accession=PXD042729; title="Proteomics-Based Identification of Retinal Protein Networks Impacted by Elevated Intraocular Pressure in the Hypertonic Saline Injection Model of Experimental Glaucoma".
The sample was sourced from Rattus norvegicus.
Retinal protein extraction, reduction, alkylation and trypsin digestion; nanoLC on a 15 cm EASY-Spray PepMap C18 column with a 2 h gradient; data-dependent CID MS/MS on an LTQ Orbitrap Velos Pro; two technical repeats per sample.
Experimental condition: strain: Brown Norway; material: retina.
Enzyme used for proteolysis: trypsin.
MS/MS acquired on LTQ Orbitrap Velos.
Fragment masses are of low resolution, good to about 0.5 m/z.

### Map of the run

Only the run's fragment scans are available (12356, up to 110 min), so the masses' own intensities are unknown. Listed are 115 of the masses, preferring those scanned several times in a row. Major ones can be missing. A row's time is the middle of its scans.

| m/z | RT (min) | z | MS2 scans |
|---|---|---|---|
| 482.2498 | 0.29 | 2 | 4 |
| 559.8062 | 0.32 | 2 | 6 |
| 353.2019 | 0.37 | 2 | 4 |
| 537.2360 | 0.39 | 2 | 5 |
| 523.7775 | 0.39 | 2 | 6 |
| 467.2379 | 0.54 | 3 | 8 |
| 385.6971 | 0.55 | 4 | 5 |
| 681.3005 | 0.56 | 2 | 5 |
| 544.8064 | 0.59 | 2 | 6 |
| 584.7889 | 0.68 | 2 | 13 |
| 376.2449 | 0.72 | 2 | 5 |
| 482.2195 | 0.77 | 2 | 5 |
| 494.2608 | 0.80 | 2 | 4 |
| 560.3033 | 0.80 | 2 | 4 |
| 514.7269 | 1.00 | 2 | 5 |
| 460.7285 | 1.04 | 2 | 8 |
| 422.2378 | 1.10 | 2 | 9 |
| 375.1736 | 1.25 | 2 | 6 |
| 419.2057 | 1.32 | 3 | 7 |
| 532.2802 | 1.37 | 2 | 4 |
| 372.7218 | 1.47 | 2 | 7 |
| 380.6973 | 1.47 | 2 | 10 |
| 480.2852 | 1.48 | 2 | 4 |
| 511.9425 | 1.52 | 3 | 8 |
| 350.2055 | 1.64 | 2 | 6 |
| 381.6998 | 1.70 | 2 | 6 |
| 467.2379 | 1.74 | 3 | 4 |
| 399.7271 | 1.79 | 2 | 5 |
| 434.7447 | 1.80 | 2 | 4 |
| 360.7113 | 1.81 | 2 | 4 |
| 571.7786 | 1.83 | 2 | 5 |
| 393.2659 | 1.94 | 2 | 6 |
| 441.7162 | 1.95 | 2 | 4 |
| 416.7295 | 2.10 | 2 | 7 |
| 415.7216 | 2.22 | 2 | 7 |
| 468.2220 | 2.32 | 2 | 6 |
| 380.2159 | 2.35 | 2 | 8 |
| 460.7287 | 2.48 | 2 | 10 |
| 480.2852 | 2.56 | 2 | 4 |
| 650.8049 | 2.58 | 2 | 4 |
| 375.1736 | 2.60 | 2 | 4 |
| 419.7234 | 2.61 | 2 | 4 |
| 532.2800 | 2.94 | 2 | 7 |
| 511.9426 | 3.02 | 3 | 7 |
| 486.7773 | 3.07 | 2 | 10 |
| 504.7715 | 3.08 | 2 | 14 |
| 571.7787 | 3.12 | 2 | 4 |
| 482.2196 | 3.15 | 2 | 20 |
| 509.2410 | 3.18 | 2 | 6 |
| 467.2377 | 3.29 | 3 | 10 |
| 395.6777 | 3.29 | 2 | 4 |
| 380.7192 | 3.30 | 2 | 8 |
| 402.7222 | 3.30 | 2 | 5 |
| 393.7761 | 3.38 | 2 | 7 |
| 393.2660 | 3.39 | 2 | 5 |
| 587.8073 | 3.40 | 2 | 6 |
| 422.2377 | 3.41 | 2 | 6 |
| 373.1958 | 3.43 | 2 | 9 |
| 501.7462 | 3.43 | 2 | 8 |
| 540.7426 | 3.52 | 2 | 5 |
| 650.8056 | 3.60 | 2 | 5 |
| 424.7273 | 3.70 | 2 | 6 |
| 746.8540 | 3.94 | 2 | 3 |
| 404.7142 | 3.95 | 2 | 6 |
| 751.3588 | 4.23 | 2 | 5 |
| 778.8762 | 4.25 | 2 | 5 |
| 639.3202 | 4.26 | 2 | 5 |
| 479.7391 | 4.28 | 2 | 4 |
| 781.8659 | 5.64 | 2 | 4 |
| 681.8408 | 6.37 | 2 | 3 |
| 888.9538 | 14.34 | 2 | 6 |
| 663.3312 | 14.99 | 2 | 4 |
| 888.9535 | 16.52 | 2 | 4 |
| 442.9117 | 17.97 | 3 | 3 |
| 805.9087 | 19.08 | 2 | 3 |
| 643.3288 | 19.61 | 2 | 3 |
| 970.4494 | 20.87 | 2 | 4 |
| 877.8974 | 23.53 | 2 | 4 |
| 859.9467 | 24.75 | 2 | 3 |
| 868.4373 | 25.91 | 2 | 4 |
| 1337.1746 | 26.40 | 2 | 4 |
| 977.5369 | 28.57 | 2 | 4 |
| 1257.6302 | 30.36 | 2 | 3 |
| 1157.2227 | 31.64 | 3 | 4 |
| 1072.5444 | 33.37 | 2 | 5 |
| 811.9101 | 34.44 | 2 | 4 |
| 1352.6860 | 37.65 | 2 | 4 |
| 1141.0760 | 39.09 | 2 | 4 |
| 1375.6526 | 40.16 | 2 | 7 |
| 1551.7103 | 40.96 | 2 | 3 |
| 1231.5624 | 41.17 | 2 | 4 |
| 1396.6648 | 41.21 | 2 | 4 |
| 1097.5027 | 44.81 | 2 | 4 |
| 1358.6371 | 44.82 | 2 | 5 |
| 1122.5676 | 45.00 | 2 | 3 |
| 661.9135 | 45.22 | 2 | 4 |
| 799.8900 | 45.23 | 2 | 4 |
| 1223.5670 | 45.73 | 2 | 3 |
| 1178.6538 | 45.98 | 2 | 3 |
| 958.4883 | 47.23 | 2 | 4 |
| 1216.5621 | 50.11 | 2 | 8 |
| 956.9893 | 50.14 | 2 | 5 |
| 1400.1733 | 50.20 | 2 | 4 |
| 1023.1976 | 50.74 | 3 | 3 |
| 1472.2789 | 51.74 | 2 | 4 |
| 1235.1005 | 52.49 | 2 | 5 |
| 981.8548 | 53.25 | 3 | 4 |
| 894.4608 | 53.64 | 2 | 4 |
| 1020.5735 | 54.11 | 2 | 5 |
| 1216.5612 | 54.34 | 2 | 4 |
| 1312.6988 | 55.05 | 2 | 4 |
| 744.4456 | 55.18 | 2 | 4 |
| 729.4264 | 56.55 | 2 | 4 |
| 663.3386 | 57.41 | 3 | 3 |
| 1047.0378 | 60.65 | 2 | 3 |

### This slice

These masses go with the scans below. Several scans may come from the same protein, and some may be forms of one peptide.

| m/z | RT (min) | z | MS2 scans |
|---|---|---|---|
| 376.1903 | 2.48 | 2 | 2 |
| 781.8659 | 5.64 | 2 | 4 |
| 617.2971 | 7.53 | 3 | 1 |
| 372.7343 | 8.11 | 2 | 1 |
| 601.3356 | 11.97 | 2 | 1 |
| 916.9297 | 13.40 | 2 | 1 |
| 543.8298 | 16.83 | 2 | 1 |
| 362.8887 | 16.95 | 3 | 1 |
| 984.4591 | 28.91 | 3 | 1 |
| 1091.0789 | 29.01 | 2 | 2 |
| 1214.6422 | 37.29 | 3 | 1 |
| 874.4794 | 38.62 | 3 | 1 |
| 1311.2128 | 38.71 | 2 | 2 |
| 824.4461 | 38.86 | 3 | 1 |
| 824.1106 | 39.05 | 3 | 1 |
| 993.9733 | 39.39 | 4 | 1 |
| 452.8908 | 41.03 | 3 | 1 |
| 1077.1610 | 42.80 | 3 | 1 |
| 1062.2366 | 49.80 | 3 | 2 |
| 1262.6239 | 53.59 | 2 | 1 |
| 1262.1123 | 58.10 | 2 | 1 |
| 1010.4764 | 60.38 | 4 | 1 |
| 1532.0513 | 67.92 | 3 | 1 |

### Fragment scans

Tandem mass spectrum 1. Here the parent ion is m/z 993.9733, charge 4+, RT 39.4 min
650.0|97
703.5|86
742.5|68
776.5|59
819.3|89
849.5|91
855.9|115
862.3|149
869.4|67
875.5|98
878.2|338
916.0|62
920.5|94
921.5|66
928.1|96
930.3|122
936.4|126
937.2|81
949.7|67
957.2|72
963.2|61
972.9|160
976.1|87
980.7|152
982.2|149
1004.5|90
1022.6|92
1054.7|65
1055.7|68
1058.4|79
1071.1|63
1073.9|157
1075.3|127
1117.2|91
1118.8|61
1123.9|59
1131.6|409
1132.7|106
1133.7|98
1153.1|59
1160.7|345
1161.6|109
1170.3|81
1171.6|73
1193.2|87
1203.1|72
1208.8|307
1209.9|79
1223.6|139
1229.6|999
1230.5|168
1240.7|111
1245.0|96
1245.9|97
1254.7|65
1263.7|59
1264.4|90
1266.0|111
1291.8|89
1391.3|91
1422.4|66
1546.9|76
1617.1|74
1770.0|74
Proposed sequence: unidentified

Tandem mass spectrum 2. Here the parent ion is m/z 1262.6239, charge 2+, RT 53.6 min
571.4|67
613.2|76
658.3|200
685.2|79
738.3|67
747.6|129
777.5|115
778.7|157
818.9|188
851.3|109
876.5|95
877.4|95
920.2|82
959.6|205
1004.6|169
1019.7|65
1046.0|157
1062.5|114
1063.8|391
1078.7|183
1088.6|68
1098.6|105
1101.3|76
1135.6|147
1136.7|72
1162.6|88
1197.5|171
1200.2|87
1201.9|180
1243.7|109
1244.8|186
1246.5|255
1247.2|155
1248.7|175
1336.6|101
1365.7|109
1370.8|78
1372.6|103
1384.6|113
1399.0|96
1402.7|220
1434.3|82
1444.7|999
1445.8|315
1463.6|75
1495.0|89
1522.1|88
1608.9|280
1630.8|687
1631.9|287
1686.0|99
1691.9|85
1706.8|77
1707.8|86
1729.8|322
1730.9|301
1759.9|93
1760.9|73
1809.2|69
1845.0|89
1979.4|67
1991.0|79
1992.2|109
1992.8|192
Proposed sequence: QKEFFDVWPVLMGEAPAYSGPR
Conf.: 99%
Peak annotations:
y14: 1444.7
y15: 1630.8
b8-NH3: 1063.8
y16: 1729.8
y14 isotope: 1445.8
y16 isotope: 1730.9
y15 isotope: 1631.9
y12: 1248.7
y10: 1004.6
y11: 1135.6
y7: 747.6
b6-H2O: 777.5
b8-H2O: 1062.5
y18: 1992.2
b19^2+: 1098.6
b7-NH3: 877.4
b7-H2O: 876.5
b15-H2O: 1759.9
y17: 1845.0
b14 isotope: 1707.8
b14: 1706.8
y11 isotope: 1136.7

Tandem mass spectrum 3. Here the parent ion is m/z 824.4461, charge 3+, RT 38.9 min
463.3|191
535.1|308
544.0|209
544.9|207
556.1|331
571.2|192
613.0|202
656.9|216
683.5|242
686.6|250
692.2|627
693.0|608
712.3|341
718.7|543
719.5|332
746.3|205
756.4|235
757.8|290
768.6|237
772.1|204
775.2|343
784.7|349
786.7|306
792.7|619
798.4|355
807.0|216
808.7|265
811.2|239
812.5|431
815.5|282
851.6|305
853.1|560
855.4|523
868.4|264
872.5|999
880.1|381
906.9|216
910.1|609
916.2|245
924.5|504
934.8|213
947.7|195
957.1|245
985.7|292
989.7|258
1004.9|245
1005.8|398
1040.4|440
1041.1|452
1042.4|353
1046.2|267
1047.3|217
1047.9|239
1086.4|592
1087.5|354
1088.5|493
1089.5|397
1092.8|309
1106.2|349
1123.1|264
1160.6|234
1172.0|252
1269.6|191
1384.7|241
Proposed sequence: IRGQEKGPGYPQAEALLAEAMLK isolated at M+1
Conf.: 75%
Not ruled out: IRGQ[Deamidated]EKGPGYPQAEALLAEAMLK (confidence 10%); something else (confidence 15%)
Peak annotations, assuming the first:
b13^2+: 692.2
b10: 1086.4
y10: 1088.5
b20^2+: 1040.4
y10 isotope: 1089.5
y17^2+: 880.1
b10 isotope: 1087.5
b21^2+: 1106.2
y7: 775.2
b6: 712.3
y22^3+: 786.7
y16^2+: 851.6
b19^2+: 1004.9
y13: 1384.7
b14^2+: 756.4
b10^2+: 544.0

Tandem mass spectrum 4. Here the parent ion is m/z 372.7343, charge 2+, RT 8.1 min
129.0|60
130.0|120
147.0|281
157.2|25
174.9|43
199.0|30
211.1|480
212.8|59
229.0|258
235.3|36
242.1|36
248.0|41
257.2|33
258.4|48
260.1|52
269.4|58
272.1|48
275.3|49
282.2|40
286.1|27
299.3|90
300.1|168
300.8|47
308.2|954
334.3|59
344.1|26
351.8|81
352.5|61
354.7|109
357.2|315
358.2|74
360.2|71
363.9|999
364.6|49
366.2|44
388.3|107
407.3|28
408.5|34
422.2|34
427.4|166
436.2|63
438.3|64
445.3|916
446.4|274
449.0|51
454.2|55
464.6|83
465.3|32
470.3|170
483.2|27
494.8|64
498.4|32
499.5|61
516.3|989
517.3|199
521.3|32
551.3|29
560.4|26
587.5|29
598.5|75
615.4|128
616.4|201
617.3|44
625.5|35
Proposed sequence: [Acetyl]-SVAGLKK
Conf.: 90%
Peak annotations:
parent-H2O^2+: 363.9
y5: 516.3
y6^2+: 308.2
y4: 445.3
b2-H2O: 211.1
b4: 357.2
y1: 147.0
y4 isotope: 446.4
b2: 229.0
y5 isotope: 517.3
b5: 470.3
b3: 300.1
y6: 615.4
b1: 130.0
y3: 388.3
b4 isotope: 358.2
y1-H2O: 129.0
y2: 275.3
a3: 272.1
b3-H2O: 282.2
y2-H2O: 257.2

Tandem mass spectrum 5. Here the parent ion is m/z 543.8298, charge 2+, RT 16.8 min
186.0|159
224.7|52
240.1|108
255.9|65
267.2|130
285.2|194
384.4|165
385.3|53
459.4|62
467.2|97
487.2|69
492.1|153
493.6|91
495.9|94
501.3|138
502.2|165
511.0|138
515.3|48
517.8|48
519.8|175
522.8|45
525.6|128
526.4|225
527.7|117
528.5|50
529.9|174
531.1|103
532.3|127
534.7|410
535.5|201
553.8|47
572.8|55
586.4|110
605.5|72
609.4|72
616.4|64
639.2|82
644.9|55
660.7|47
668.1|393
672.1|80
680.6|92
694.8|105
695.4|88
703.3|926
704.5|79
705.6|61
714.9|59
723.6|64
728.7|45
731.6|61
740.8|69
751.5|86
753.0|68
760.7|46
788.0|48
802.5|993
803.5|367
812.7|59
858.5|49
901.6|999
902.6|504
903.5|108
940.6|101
Proposed sequence: GKVVSDLLGAK
Conf.: 99%
Peak annotations:
y9: 901.6
y8: 802.5
y7: 703.3
y9 isotope: 902.6
parent-H2O^2+: 534.7
y8 isotope: 803.5
b3: 285.2
b4: 384.4
b2: 186.0
y5: 501.3
b3-H2O: 267.2
b6: 586.4
b10: 940.6
y7 isotope: 704.5
y6: 616.4
b8: 812.7
b4 isotope: 385.3
y10^2+: 515.3

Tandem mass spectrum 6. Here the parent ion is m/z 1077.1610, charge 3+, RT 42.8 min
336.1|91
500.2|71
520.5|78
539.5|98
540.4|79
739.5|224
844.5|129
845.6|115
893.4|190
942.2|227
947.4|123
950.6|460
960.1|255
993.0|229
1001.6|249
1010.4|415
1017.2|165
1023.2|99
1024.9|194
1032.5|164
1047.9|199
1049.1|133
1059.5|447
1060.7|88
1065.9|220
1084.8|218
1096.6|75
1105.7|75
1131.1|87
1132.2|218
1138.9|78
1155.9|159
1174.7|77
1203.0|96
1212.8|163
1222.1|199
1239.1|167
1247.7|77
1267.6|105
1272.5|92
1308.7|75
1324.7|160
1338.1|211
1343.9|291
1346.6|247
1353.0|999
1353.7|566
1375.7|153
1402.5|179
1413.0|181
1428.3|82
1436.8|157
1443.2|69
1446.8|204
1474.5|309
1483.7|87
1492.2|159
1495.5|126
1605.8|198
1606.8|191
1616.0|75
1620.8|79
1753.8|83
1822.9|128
Proposed sequence: KIANVPNTEEDEHFC[Carbamidomethyl]DFVDSLTEYQTK
Conf.: 99%
Peak annotations:
y22^2+: 1353.0
b16^2+: 950.6
y16^2+: 1010.4
b23^2+: 1346.6
b13^2+: 739.5
y18^2+: 1132.2
b21-H2O^2+: 1222.1
y13: 1605.8
y13 isotope: 1606.8
b15^2+: 893.4
y23^2+: 1402.5
y4: 539.5
b22-H2O^2+: 1272.5
b19^2+: 1131.1
b20^2+: 1174.7
b10: 1096.6

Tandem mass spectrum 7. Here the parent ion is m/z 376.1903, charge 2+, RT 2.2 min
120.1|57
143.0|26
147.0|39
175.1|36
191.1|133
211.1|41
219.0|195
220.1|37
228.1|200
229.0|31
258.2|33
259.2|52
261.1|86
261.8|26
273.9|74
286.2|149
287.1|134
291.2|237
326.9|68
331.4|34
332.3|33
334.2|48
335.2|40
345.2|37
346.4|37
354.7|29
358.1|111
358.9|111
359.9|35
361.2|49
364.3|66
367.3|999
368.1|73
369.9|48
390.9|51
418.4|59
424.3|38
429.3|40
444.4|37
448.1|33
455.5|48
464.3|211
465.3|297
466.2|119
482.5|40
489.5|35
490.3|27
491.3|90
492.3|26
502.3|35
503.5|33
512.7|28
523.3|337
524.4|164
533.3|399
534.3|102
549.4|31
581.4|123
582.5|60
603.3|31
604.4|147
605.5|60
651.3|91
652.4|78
Proposed sequence: FADGSVR
Conf.: 90%
Peak annotations:
parent-H2O^2+: 367.3
y5: 533.3
b2: 219.0
y6: 604.4
a2: 191.1
y5 isotope: 534.3
y6 isotope: 605.5
y3: 361.2
b3: 334.2
y1: 175.1

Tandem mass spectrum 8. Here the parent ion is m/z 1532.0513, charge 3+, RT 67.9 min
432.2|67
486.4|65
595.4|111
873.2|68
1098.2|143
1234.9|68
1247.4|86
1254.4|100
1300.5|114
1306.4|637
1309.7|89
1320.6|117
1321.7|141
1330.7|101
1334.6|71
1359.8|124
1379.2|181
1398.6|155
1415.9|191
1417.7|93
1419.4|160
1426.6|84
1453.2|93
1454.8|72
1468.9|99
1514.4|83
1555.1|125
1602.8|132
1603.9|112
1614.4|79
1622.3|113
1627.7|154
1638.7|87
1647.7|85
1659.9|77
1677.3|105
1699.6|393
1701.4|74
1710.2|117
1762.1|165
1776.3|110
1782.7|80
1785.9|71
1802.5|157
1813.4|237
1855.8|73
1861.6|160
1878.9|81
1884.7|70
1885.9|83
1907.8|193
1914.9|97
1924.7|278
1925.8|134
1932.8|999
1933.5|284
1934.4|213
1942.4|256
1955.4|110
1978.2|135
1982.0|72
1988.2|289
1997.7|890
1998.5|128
Proposed sequence: not identified

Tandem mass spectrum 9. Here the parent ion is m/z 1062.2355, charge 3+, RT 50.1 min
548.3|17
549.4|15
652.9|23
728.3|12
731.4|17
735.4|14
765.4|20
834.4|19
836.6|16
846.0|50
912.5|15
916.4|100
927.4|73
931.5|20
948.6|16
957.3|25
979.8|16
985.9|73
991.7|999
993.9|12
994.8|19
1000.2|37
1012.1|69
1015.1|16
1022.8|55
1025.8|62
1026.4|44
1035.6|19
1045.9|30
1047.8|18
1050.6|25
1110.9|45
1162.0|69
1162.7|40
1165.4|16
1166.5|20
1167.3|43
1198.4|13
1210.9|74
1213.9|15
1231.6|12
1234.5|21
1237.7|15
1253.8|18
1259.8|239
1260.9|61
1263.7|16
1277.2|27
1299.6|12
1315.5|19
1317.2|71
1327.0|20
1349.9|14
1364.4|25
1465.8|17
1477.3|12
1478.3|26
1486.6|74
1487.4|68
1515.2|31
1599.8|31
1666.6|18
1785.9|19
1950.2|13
Proposed sequence: VIPELN[Deamidated]GKLTGMAFRVPTPNVSVVDLTC[Carbamidomethyl]R
Conf.: 30%
Not ruled out: VIPELNGKLTGMAFRVPTPN[Deamidated]VSVVDLTC[Carbamidomethyl]R (confidence 5%); something else (confidence 65%)
Peak annotations, assuming the first:
y27^3+: 991.7
y23^2+: 1259.8
y25^3+: 916.4
y24^2+: 1317.2
b19^2+: 1012.1
y18-H2O^2+: 1022.8
y20^2+: 1110.9
y21^2+: 1167.3
y10: 1162.7
y8-H2O: 931.5

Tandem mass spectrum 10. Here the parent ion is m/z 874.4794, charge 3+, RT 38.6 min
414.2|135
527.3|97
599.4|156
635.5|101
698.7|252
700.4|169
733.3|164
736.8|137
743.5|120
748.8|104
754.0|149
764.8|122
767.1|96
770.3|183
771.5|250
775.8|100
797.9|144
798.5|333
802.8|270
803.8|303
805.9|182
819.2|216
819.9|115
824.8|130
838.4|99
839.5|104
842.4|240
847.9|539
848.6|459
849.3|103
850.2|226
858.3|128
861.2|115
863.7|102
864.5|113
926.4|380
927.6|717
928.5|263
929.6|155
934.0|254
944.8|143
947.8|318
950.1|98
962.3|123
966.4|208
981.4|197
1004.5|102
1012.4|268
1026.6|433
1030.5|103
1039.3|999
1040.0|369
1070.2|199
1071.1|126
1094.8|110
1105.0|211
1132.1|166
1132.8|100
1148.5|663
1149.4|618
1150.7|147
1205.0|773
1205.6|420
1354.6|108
Proposed sequence: NVLSMPIVNKKEEIVGVATFYNR
Conf.: 90%
Peak annotations:
y18^2+: 1039.3
y21^2+: 1205.0
y8: 927.6
y20^2+: 1148.5
b15^2+: 847.9
y9: 1026.6
b17^2+: 926.4
b14^2+: 798.5
y21^3+: 803.8
b19^2+: 1012.4
y8 isotope: 928.5
y16^2+: 934.0
y6: 771.5
y19^2+: 1105.0
y5: 700.4
y4: 599.4
b4: 414.2

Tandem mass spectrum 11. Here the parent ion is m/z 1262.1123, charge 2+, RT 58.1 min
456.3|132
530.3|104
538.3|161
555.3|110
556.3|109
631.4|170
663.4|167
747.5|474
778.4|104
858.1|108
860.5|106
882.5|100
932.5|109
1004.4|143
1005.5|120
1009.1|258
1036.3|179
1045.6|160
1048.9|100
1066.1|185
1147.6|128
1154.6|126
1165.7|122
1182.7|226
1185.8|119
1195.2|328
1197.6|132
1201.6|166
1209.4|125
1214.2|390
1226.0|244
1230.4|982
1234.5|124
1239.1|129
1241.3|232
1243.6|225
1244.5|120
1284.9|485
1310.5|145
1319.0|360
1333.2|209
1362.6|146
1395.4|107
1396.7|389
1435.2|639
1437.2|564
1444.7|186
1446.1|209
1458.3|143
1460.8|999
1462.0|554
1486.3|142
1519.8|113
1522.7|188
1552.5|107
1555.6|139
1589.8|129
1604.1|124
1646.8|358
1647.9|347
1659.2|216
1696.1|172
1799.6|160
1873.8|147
Proposed sequence: [Gln->pyro-Glu]-QKEFFDVWPVLM[Oxidation]GEAPAYSGPR
Conf.: 90%
Peak annotations:
y14: 1460.8
y14 isotope: 1462.0
y7: 747.5
y15: 1646.8
y15 isotope: 1647.9
b5: 663.4
b8-H2O: 1045.6
b16: 1873.8
y10: 1004.4
b12: 1519.8
b7-NH3: 860.5
b6: 778.4

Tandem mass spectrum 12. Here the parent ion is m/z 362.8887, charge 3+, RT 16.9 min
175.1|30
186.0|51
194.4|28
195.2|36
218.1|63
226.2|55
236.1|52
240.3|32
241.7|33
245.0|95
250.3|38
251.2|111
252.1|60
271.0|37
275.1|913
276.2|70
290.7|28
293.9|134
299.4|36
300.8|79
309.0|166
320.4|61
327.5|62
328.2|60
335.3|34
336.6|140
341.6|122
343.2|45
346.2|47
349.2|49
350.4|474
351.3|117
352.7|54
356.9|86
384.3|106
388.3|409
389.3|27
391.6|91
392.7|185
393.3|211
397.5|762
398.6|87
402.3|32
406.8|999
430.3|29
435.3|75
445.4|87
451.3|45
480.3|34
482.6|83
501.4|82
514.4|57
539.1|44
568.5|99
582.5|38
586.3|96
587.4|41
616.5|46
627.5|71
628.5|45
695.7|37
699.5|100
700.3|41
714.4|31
The same neutral mass as scan 5, in a different charge state and at about the same time. The peaks in common include that scan's b4, b6 and y5.
Proposed sequence: GKVVSDLLGAK
Conf.: 99%
Peak annotations:
b8^2+: 406.8
y3: 275.1
b7^2+: 350.4
y4: 388.3
y8-H2O^2+: 392.7
y6^2+: 309.0
b6^2+: 293.9
y5^2+: 251.2
b4: 384.3
b7: 699.5
b6: 586.3
parent-H2O^3+: 356.9
y5: 501.4
b9^2+: 435.3
y2: 218.1
y9^2+: 451.3
b6 isotope: 587.4
y4 isotope: 389.3

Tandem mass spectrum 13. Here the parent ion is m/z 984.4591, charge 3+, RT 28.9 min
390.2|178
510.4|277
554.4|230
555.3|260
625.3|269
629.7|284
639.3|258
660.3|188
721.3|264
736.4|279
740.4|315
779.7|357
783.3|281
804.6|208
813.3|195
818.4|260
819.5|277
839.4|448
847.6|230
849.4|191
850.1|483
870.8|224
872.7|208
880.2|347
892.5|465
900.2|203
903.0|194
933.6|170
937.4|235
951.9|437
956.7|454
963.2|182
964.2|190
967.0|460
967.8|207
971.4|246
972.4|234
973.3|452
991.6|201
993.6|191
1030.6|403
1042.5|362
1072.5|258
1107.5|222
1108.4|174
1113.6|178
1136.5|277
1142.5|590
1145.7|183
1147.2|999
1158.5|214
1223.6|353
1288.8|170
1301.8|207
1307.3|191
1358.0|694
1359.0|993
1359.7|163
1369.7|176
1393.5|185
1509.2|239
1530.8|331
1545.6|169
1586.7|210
Proposed sequence: HVNGQDQIVPGLYAC[Carbamidomethyl]GEAAC[Carbamidomethyl]ASVHGANR
Conf.: 90%
Peak annotations:
y26^2+: 1358.0
b8: 892.5
y20^2+: 1030.6
y10: 1042.5
y15: 1530.8
y7: 740.4
y14-H2O^2+: 721.3
y9: 971.4
y16^2+: 847.6
y5: 554.4
b11: 1145.7
y11: 1113.6
b4-H2O or b7^2+: 390.2

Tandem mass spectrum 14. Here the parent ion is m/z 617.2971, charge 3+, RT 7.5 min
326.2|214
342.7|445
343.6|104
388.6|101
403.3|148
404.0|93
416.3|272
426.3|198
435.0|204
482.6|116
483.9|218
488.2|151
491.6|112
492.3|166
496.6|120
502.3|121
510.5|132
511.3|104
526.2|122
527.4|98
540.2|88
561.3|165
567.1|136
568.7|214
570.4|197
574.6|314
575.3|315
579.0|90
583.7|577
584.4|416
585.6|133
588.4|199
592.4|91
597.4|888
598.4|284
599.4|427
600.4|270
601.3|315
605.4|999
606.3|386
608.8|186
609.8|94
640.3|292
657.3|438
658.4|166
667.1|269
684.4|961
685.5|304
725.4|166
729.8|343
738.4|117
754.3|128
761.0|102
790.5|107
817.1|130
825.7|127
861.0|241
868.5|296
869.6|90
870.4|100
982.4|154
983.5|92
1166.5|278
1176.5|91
Proposed sequence: QAASGNQPGGNPSPGGAPASK
Conf.: 90%
Peak annotations:
y8: 684.4
y14^2+: 597.4
b13^2+: 583.7
y8^2+: 342.7
b7: 657.3
y8 isotope: 685.5
y10 or b10: 868.5
b7-NH3: 640.3
b13: 1166.5
y10^2+ or b10^2+: 435.0
b7 isotope: 658.4
b11 or y11: 982.4
b8: 754.3
y18^2+: 790.5
b6-H2O or y12-H2O^2+: 511.3
y14-NH3: 1176.5

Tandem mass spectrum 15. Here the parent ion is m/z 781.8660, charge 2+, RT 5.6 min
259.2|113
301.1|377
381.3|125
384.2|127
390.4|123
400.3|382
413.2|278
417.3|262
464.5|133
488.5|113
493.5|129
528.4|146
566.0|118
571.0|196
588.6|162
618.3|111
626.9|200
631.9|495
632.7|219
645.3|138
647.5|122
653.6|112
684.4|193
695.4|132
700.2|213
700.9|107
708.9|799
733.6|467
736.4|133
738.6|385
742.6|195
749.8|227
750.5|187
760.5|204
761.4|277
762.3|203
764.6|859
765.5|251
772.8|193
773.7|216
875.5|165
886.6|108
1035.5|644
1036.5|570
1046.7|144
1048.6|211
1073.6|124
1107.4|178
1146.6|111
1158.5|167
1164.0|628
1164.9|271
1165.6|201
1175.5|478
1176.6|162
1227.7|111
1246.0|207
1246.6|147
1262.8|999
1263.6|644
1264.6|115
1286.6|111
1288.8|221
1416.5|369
Proposed sequence: YHVKC[Carbamidomethyl]DNEEIQK
Conf.: 99%
Peak annotations:
y10: 1262.8
b11^2+: 708.9
y8: 1035.5
y10 isotope: 1263.6
y10^2+: 631.9
b9: 1175.5
b3: 400.3
b2: 301.1
b11: 1416.5
b10: 1288.8
y6: 760.5
parent-H2O^2+: 772.8
b9-NH3: 1158.5
y7: 875.5
b9 isotope: 1176.6
b4: 528.4
y9-NH3: 1146.6

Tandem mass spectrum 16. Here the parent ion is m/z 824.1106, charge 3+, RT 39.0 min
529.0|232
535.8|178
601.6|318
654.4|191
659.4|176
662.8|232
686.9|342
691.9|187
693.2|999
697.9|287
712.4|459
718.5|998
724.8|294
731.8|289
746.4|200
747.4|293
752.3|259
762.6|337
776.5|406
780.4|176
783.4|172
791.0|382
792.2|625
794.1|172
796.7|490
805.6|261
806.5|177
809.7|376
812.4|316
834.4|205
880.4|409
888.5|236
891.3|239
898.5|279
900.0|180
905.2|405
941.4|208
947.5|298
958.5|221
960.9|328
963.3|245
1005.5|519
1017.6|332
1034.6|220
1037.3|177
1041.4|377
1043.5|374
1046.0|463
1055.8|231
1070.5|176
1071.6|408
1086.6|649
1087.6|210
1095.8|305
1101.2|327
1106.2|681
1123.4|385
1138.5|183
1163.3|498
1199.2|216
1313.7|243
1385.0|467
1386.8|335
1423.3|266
Proposed sequence: IRGQEKGPGYPQAEALLAEAMLK
Conf.: 90%
Peak annotations:
y13^2+: 693.2
b21^2+: 1106.2
b10: 1086.6
b15^2+: 792.2
b19^2+: 1005.5
y13: 1385.0
b6: 712.4
y17^2+: 880.4
b17^2+: 905.2
y21^2+: 1101.2
b14-H2O^2+: 747.4
y8: 888.5
b10 isotope: 1087.6
b13^2+: 691.9
y15-H2O^2+: 794.1

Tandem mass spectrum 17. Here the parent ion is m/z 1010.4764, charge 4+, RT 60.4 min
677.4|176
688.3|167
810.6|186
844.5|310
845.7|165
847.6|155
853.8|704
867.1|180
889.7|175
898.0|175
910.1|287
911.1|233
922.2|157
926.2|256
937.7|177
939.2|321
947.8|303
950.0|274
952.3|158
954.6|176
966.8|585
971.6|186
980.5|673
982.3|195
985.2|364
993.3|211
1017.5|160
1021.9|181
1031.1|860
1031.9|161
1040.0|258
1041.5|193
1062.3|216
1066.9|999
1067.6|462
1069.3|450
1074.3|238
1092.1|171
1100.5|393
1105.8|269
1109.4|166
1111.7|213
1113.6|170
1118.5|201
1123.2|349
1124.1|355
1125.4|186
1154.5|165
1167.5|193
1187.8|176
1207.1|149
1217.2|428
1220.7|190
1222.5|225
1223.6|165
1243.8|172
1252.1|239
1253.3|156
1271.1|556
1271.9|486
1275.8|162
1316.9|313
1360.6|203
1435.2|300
Proposed sequence: EVYGKEPWEC[Carbamidomethyl]EEEELAEILQEELPDAEKYEINK
Conf.: 99%
Peak annotations:
y18^2+: 1066.9
y17^2+: 1031.1
y16^2+: 966.8
y31^3+: 1271.1
b9-H2O: 1100.5
y19^2+: 1123.2
y22^2+: 1316.9
y15^2+: 910.1
y21^2+: 1252.1
b22^2+: 1360.6
b9: 1118.5
b19^2+: 1167.5
b8-H2O: 971.6
b15^2+: 954.6
y20^2+: 1187.8
b14^2+: 898.0
b6-H2O: 688.3
y9: 1109.4

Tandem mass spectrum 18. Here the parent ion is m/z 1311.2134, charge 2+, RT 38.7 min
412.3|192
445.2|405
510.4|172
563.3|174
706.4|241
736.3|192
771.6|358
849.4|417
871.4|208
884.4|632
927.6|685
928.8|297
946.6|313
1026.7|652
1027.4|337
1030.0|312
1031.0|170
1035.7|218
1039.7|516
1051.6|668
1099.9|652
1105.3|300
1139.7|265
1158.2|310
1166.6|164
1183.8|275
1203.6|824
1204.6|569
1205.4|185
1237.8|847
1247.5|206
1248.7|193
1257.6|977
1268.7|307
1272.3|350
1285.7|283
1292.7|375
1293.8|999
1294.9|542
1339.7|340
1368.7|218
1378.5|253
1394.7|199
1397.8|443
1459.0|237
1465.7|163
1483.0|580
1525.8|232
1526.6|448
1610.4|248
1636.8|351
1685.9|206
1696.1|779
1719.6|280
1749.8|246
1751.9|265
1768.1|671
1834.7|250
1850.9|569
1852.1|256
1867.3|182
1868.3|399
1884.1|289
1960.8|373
Same neutral mass as scan 10, at another charge and at about the same time. Shared peaks include that scan's y6, y8 and y9.
Proposed sequence: NVLSMPIVNKKEEIVGVATFYNR
Conf.: 99%
Peak annotations:
y8: 927.6
y15: 1768.1
y9: 1026.7
b13: 1483.0
y12: 1397.8
y6: 771.6
y11: 1268.7
y10: 1139.7
y16: 1867.3

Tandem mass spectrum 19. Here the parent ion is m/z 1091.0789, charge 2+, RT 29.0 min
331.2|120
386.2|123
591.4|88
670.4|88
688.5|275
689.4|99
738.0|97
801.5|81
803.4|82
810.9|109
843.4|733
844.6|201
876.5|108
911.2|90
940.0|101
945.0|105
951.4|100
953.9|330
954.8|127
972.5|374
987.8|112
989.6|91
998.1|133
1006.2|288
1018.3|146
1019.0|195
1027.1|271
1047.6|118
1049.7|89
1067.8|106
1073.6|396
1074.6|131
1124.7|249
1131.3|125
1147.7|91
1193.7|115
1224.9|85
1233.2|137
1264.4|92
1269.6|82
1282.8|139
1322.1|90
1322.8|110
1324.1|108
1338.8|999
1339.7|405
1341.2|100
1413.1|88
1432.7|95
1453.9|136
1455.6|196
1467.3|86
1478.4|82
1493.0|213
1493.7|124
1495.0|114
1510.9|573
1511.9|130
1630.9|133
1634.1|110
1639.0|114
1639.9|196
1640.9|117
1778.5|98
Proposed sequence: AVC[Carbamidomethyl]VLKGDGPVQGVIHFEQK
Conf.: 99%
Peak annotations:
y12: 1338.8
b8: 843.4
y14: 1510.9
y12 isotope: 1339.7
b18^2+: 953.9
y18^2+: 1006.2
y5: 688.5
b8 isotope: 844.6
b19^2+: 1018.3
y13: 1453.9
b16: 1630.9
y14 isotope: 1511.9
b3: 331.2
y15: 1639.0
y16^2+: 876.5
y5 isotope: 689.4
y5-H2O: 670.4
y6: 801.5

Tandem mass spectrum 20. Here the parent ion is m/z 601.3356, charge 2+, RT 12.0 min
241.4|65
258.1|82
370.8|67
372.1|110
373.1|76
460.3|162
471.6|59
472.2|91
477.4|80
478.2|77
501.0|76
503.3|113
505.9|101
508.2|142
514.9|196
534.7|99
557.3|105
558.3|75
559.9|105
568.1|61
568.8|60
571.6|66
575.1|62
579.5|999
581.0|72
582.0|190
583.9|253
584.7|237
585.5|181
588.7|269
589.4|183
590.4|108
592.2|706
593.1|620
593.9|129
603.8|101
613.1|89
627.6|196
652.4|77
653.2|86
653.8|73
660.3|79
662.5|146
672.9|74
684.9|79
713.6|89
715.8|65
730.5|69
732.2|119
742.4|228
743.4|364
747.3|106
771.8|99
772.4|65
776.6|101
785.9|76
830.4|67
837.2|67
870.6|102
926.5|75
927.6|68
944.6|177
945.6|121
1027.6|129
Proposed sequence: TRNGIAELATR
Conf.: 99%
Peak annotations:
parent-H2O^2+: 592.2
b7: 742.4
y5: 589.4
y9: 944.6
y4: 460.3
b10: 1027.6
y9 isotope: 945.6
b3: 372.1
b2: 258.1
y6: 660.3
y8: 830.4

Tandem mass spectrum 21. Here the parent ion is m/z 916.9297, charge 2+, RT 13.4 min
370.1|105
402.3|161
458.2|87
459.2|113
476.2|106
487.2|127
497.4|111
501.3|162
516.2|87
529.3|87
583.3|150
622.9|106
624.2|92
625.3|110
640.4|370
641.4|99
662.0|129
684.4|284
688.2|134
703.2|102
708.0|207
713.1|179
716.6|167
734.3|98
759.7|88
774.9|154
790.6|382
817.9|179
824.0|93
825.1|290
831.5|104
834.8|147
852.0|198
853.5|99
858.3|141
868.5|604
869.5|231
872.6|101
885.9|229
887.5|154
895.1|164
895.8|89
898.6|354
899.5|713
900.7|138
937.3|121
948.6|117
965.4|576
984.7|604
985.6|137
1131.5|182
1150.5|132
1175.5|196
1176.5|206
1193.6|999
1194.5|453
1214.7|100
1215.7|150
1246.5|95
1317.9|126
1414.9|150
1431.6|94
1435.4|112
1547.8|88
Relative to scan 14, this peptide measures about 17.02 Da lighter. The peaks in common include scan 14's y8 and y18^2+. Moved by the same mass: scan 14's b7 to 640.4.
Proposed sequence: [Gln->pyro-Glu]-QAASGNQPGGNPSPGGAPASK
Conf.: 90%
Peak annotations:
y14: 1193.6
y10: 868.5
b11: 965.4
y14 isotope: 1194.5
y18^2+: 790.6
b7: 640.4
y8: 684.4
y10 isotope: 869.5
b13-H2O: 1131.5
y4: 402.3
a5: 370.1
b7 isotope: 641.4
b14: 1246.5
b17: 1431.6

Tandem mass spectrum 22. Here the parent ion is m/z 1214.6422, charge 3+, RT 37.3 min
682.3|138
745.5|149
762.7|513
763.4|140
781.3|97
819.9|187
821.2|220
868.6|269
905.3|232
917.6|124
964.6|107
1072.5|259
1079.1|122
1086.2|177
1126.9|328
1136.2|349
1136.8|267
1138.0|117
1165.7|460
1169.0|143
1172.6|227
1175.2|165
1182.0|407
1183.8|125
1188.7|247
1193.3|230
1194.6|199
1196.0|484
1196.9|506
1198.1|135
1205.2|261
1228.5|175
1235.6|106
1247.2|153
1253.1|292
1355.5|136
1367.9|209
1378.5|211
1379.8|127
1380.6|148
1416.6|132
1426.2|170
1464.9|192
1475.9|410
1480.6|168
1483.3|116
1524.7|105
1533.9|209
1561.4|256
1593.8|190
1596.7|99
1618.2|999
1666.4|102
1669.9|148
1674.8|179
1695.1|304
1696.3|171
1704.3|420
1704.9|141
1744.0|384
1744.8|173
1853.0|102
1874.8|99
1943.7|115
Proposed sequence: HVGDLGNVAAGKDGVANVSIEDRVISLSGEHSIIGR
Conf.: 90%
Peak annotations:
y14^2+: 762.7
y35-H2O^2+ or b19-H2O: 1744.0
y34^3+: 1136.2
y21^2+: 1126.9
y8: 868.6
y13: 1367.9
y15^2+: 819.9
b18 or y33^2+: 1674.8
y28^2+: 1426.2
y6: 682.3
b29^2+ or y28-H2O^2+: 1416.6

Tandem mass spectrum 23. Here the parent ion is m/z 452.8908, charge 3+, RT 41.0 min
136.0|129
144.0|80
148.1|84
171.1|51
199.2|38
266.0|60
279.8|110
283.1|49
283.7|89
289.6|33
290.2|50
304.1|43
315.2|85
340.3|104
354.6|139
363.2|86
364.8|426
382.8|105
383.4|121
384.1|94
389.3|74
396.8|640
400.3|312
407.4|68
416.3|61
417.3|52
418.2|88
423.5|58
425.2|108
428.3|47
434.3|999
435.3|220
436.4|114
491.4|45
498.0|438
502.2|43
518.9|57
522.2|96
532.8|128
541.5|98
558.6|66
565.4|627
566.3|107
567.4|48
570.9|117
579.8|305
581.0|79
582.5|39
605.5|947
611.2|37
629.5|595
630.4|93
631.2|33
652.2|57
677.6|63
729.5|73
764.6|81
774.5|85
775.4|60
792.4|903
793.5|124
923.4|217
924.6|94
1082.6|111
Proposed sequence: VVDLMAYMASKE
Conf.: 99%
Peak annotations:
y4: 434.3
b11^2+: 605.5
b7: 792.4
b7^2+: 396.8
y5: 565.4
y11^2+: 629.5
b9^2+: 498.0
y6^2+: 364.8
y7^2+: 400.3
y10^2+: 579.8
y4 isotope: 435.3
b8: 923.4
immonium Y: 136.0
b7 isotope: 793.5
y10-H2O^2+: 570.9
b5^2+: 279.8
y5 isotope: 566.3
b10^2+: 541.5
y9^2+: 522.2
b8 isotope: 924.6
y3: 363.2
b6^2+: 315.2
b7-H2O: 774.5
y1: 148.1
y4-H2O: 416.3
a2: 171.1
b2: 199.2

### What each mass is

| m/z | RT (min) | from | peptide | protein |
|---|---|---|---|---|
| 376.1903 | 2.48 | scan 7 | FADGSVR | Sdha |
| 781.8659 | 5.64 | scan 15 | YHVKC[Carbamidomethyl]DNEEIQK | Pde6a |
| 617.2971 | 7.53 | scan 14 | QAASGNQPGGNPSPGGAPASK | Pde6a |
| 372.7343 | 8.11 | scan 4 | [Acetyl]-SVAGLKK | Sh3gl2 (or a close relative) |
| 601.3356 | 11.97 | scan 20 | TRNGIAELATR | Pde6a |
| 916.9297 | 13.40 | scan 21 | [Gln->pyro-Glu]-QAASGNQPGGNPSPGGAPASK | Pde6a |
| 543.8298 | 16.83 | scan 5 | GKVVSDLLGAK | Pde6a |
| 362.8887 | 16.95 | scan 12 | GKVVSDLLGAK | Pde6a |
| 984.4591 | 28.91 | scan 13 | HVNGQDQIVPGLYAC[Carbamidomethyl]GEAAC[Carbamidomethyl]ASVHGANR | Sdha |
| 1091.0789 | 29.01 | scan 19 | AVC[Carbamidomethyl]VLKGDGPVQGVIHFEQK | Sod1 |
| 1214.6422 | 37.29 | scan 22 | HVGDLGNVAAGKDGVANVSIEDRVISLSGEHSIIGR | Sod1 |
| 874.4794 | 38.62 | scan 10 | NVLSMPIVNKKEEIVGVATFYNR | Pde6a |
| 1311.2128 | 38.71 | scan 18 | NVLSMPIVNKKEEIVGVATFYNR | Pde6a |
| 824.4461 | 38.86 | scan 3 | IRGQEKGPGYPQAEALLAEAMLK isolated at M+1 (modification uncertain) | Sh3gl2 |
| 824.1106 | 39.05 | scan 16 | IRGQEKGPGYPQAEALLAEAMLK | Sh3gl2 |
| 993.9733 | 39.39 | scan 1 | no label | - |
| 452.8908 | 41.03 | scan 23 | VVDLMAYMASKE | Gapdh |
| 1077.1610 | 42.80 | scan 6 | KIANVPNTEEDEHFC[Carbamidomethyl]DFVDSLTEYQTK | Pde6a |
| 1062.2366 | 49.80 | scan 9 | VIPELN[Deamidated]GKLTGMAFRVPTPNVSVVDLTC[Carbamidomethyl]R (only a guess) | Gapdh (or a close relative), if the peptide is right |
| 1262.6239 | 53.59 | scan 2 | QKEFFDVWPVLMGEAPAYSGPR | Pde6a |
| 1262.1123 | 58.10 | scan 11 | [Gln->pyro-Glu]-QKEFFDVWPVLM[Oxidation]GEAPAYSGPR | Pde6a |
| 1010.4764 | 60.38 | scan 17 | EVYGKEPWEC[Carbamidomethyl]EEEELAEILQEELPDAEKYEINK | Pde6a |
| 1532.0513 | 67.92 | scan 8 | no label | - |

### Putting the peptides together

- Scans 2, 5, 6, 10, 11, 12, 14, 15, 17, 18, 20 and 21: 8 peptides of Phosphodiesterase (Pde6a, D3Z8C9). These scans cover residues 30-40, 101-111, 149-175, 285-306, 384-406, 456-467, 473-505 and 835-855 of its 860 residues.
- Scans 3, 4 and 16: 2 peptides of Endophilin-A1 (Sh3gl2, O35179). These scans cover residues 2-8 and 77-99 of its 352 residues. 1 of the peptides could also come from a close relative.
- Scans 7 and 13: 2 peptides of Succinate dehydrogenase [ubiquinone] flavoprotein subunit, mitochondrial (Sdha, Q920L2). These scans cover residues 416-443 and 493-499 of its 656 residues.
- Scans 19 and 22: 2 peptides of Superoxide dismutase [Cu-Zn] (Sod1, P07632). These scans cover residues 5-24 and 81-116 of its 154 residues.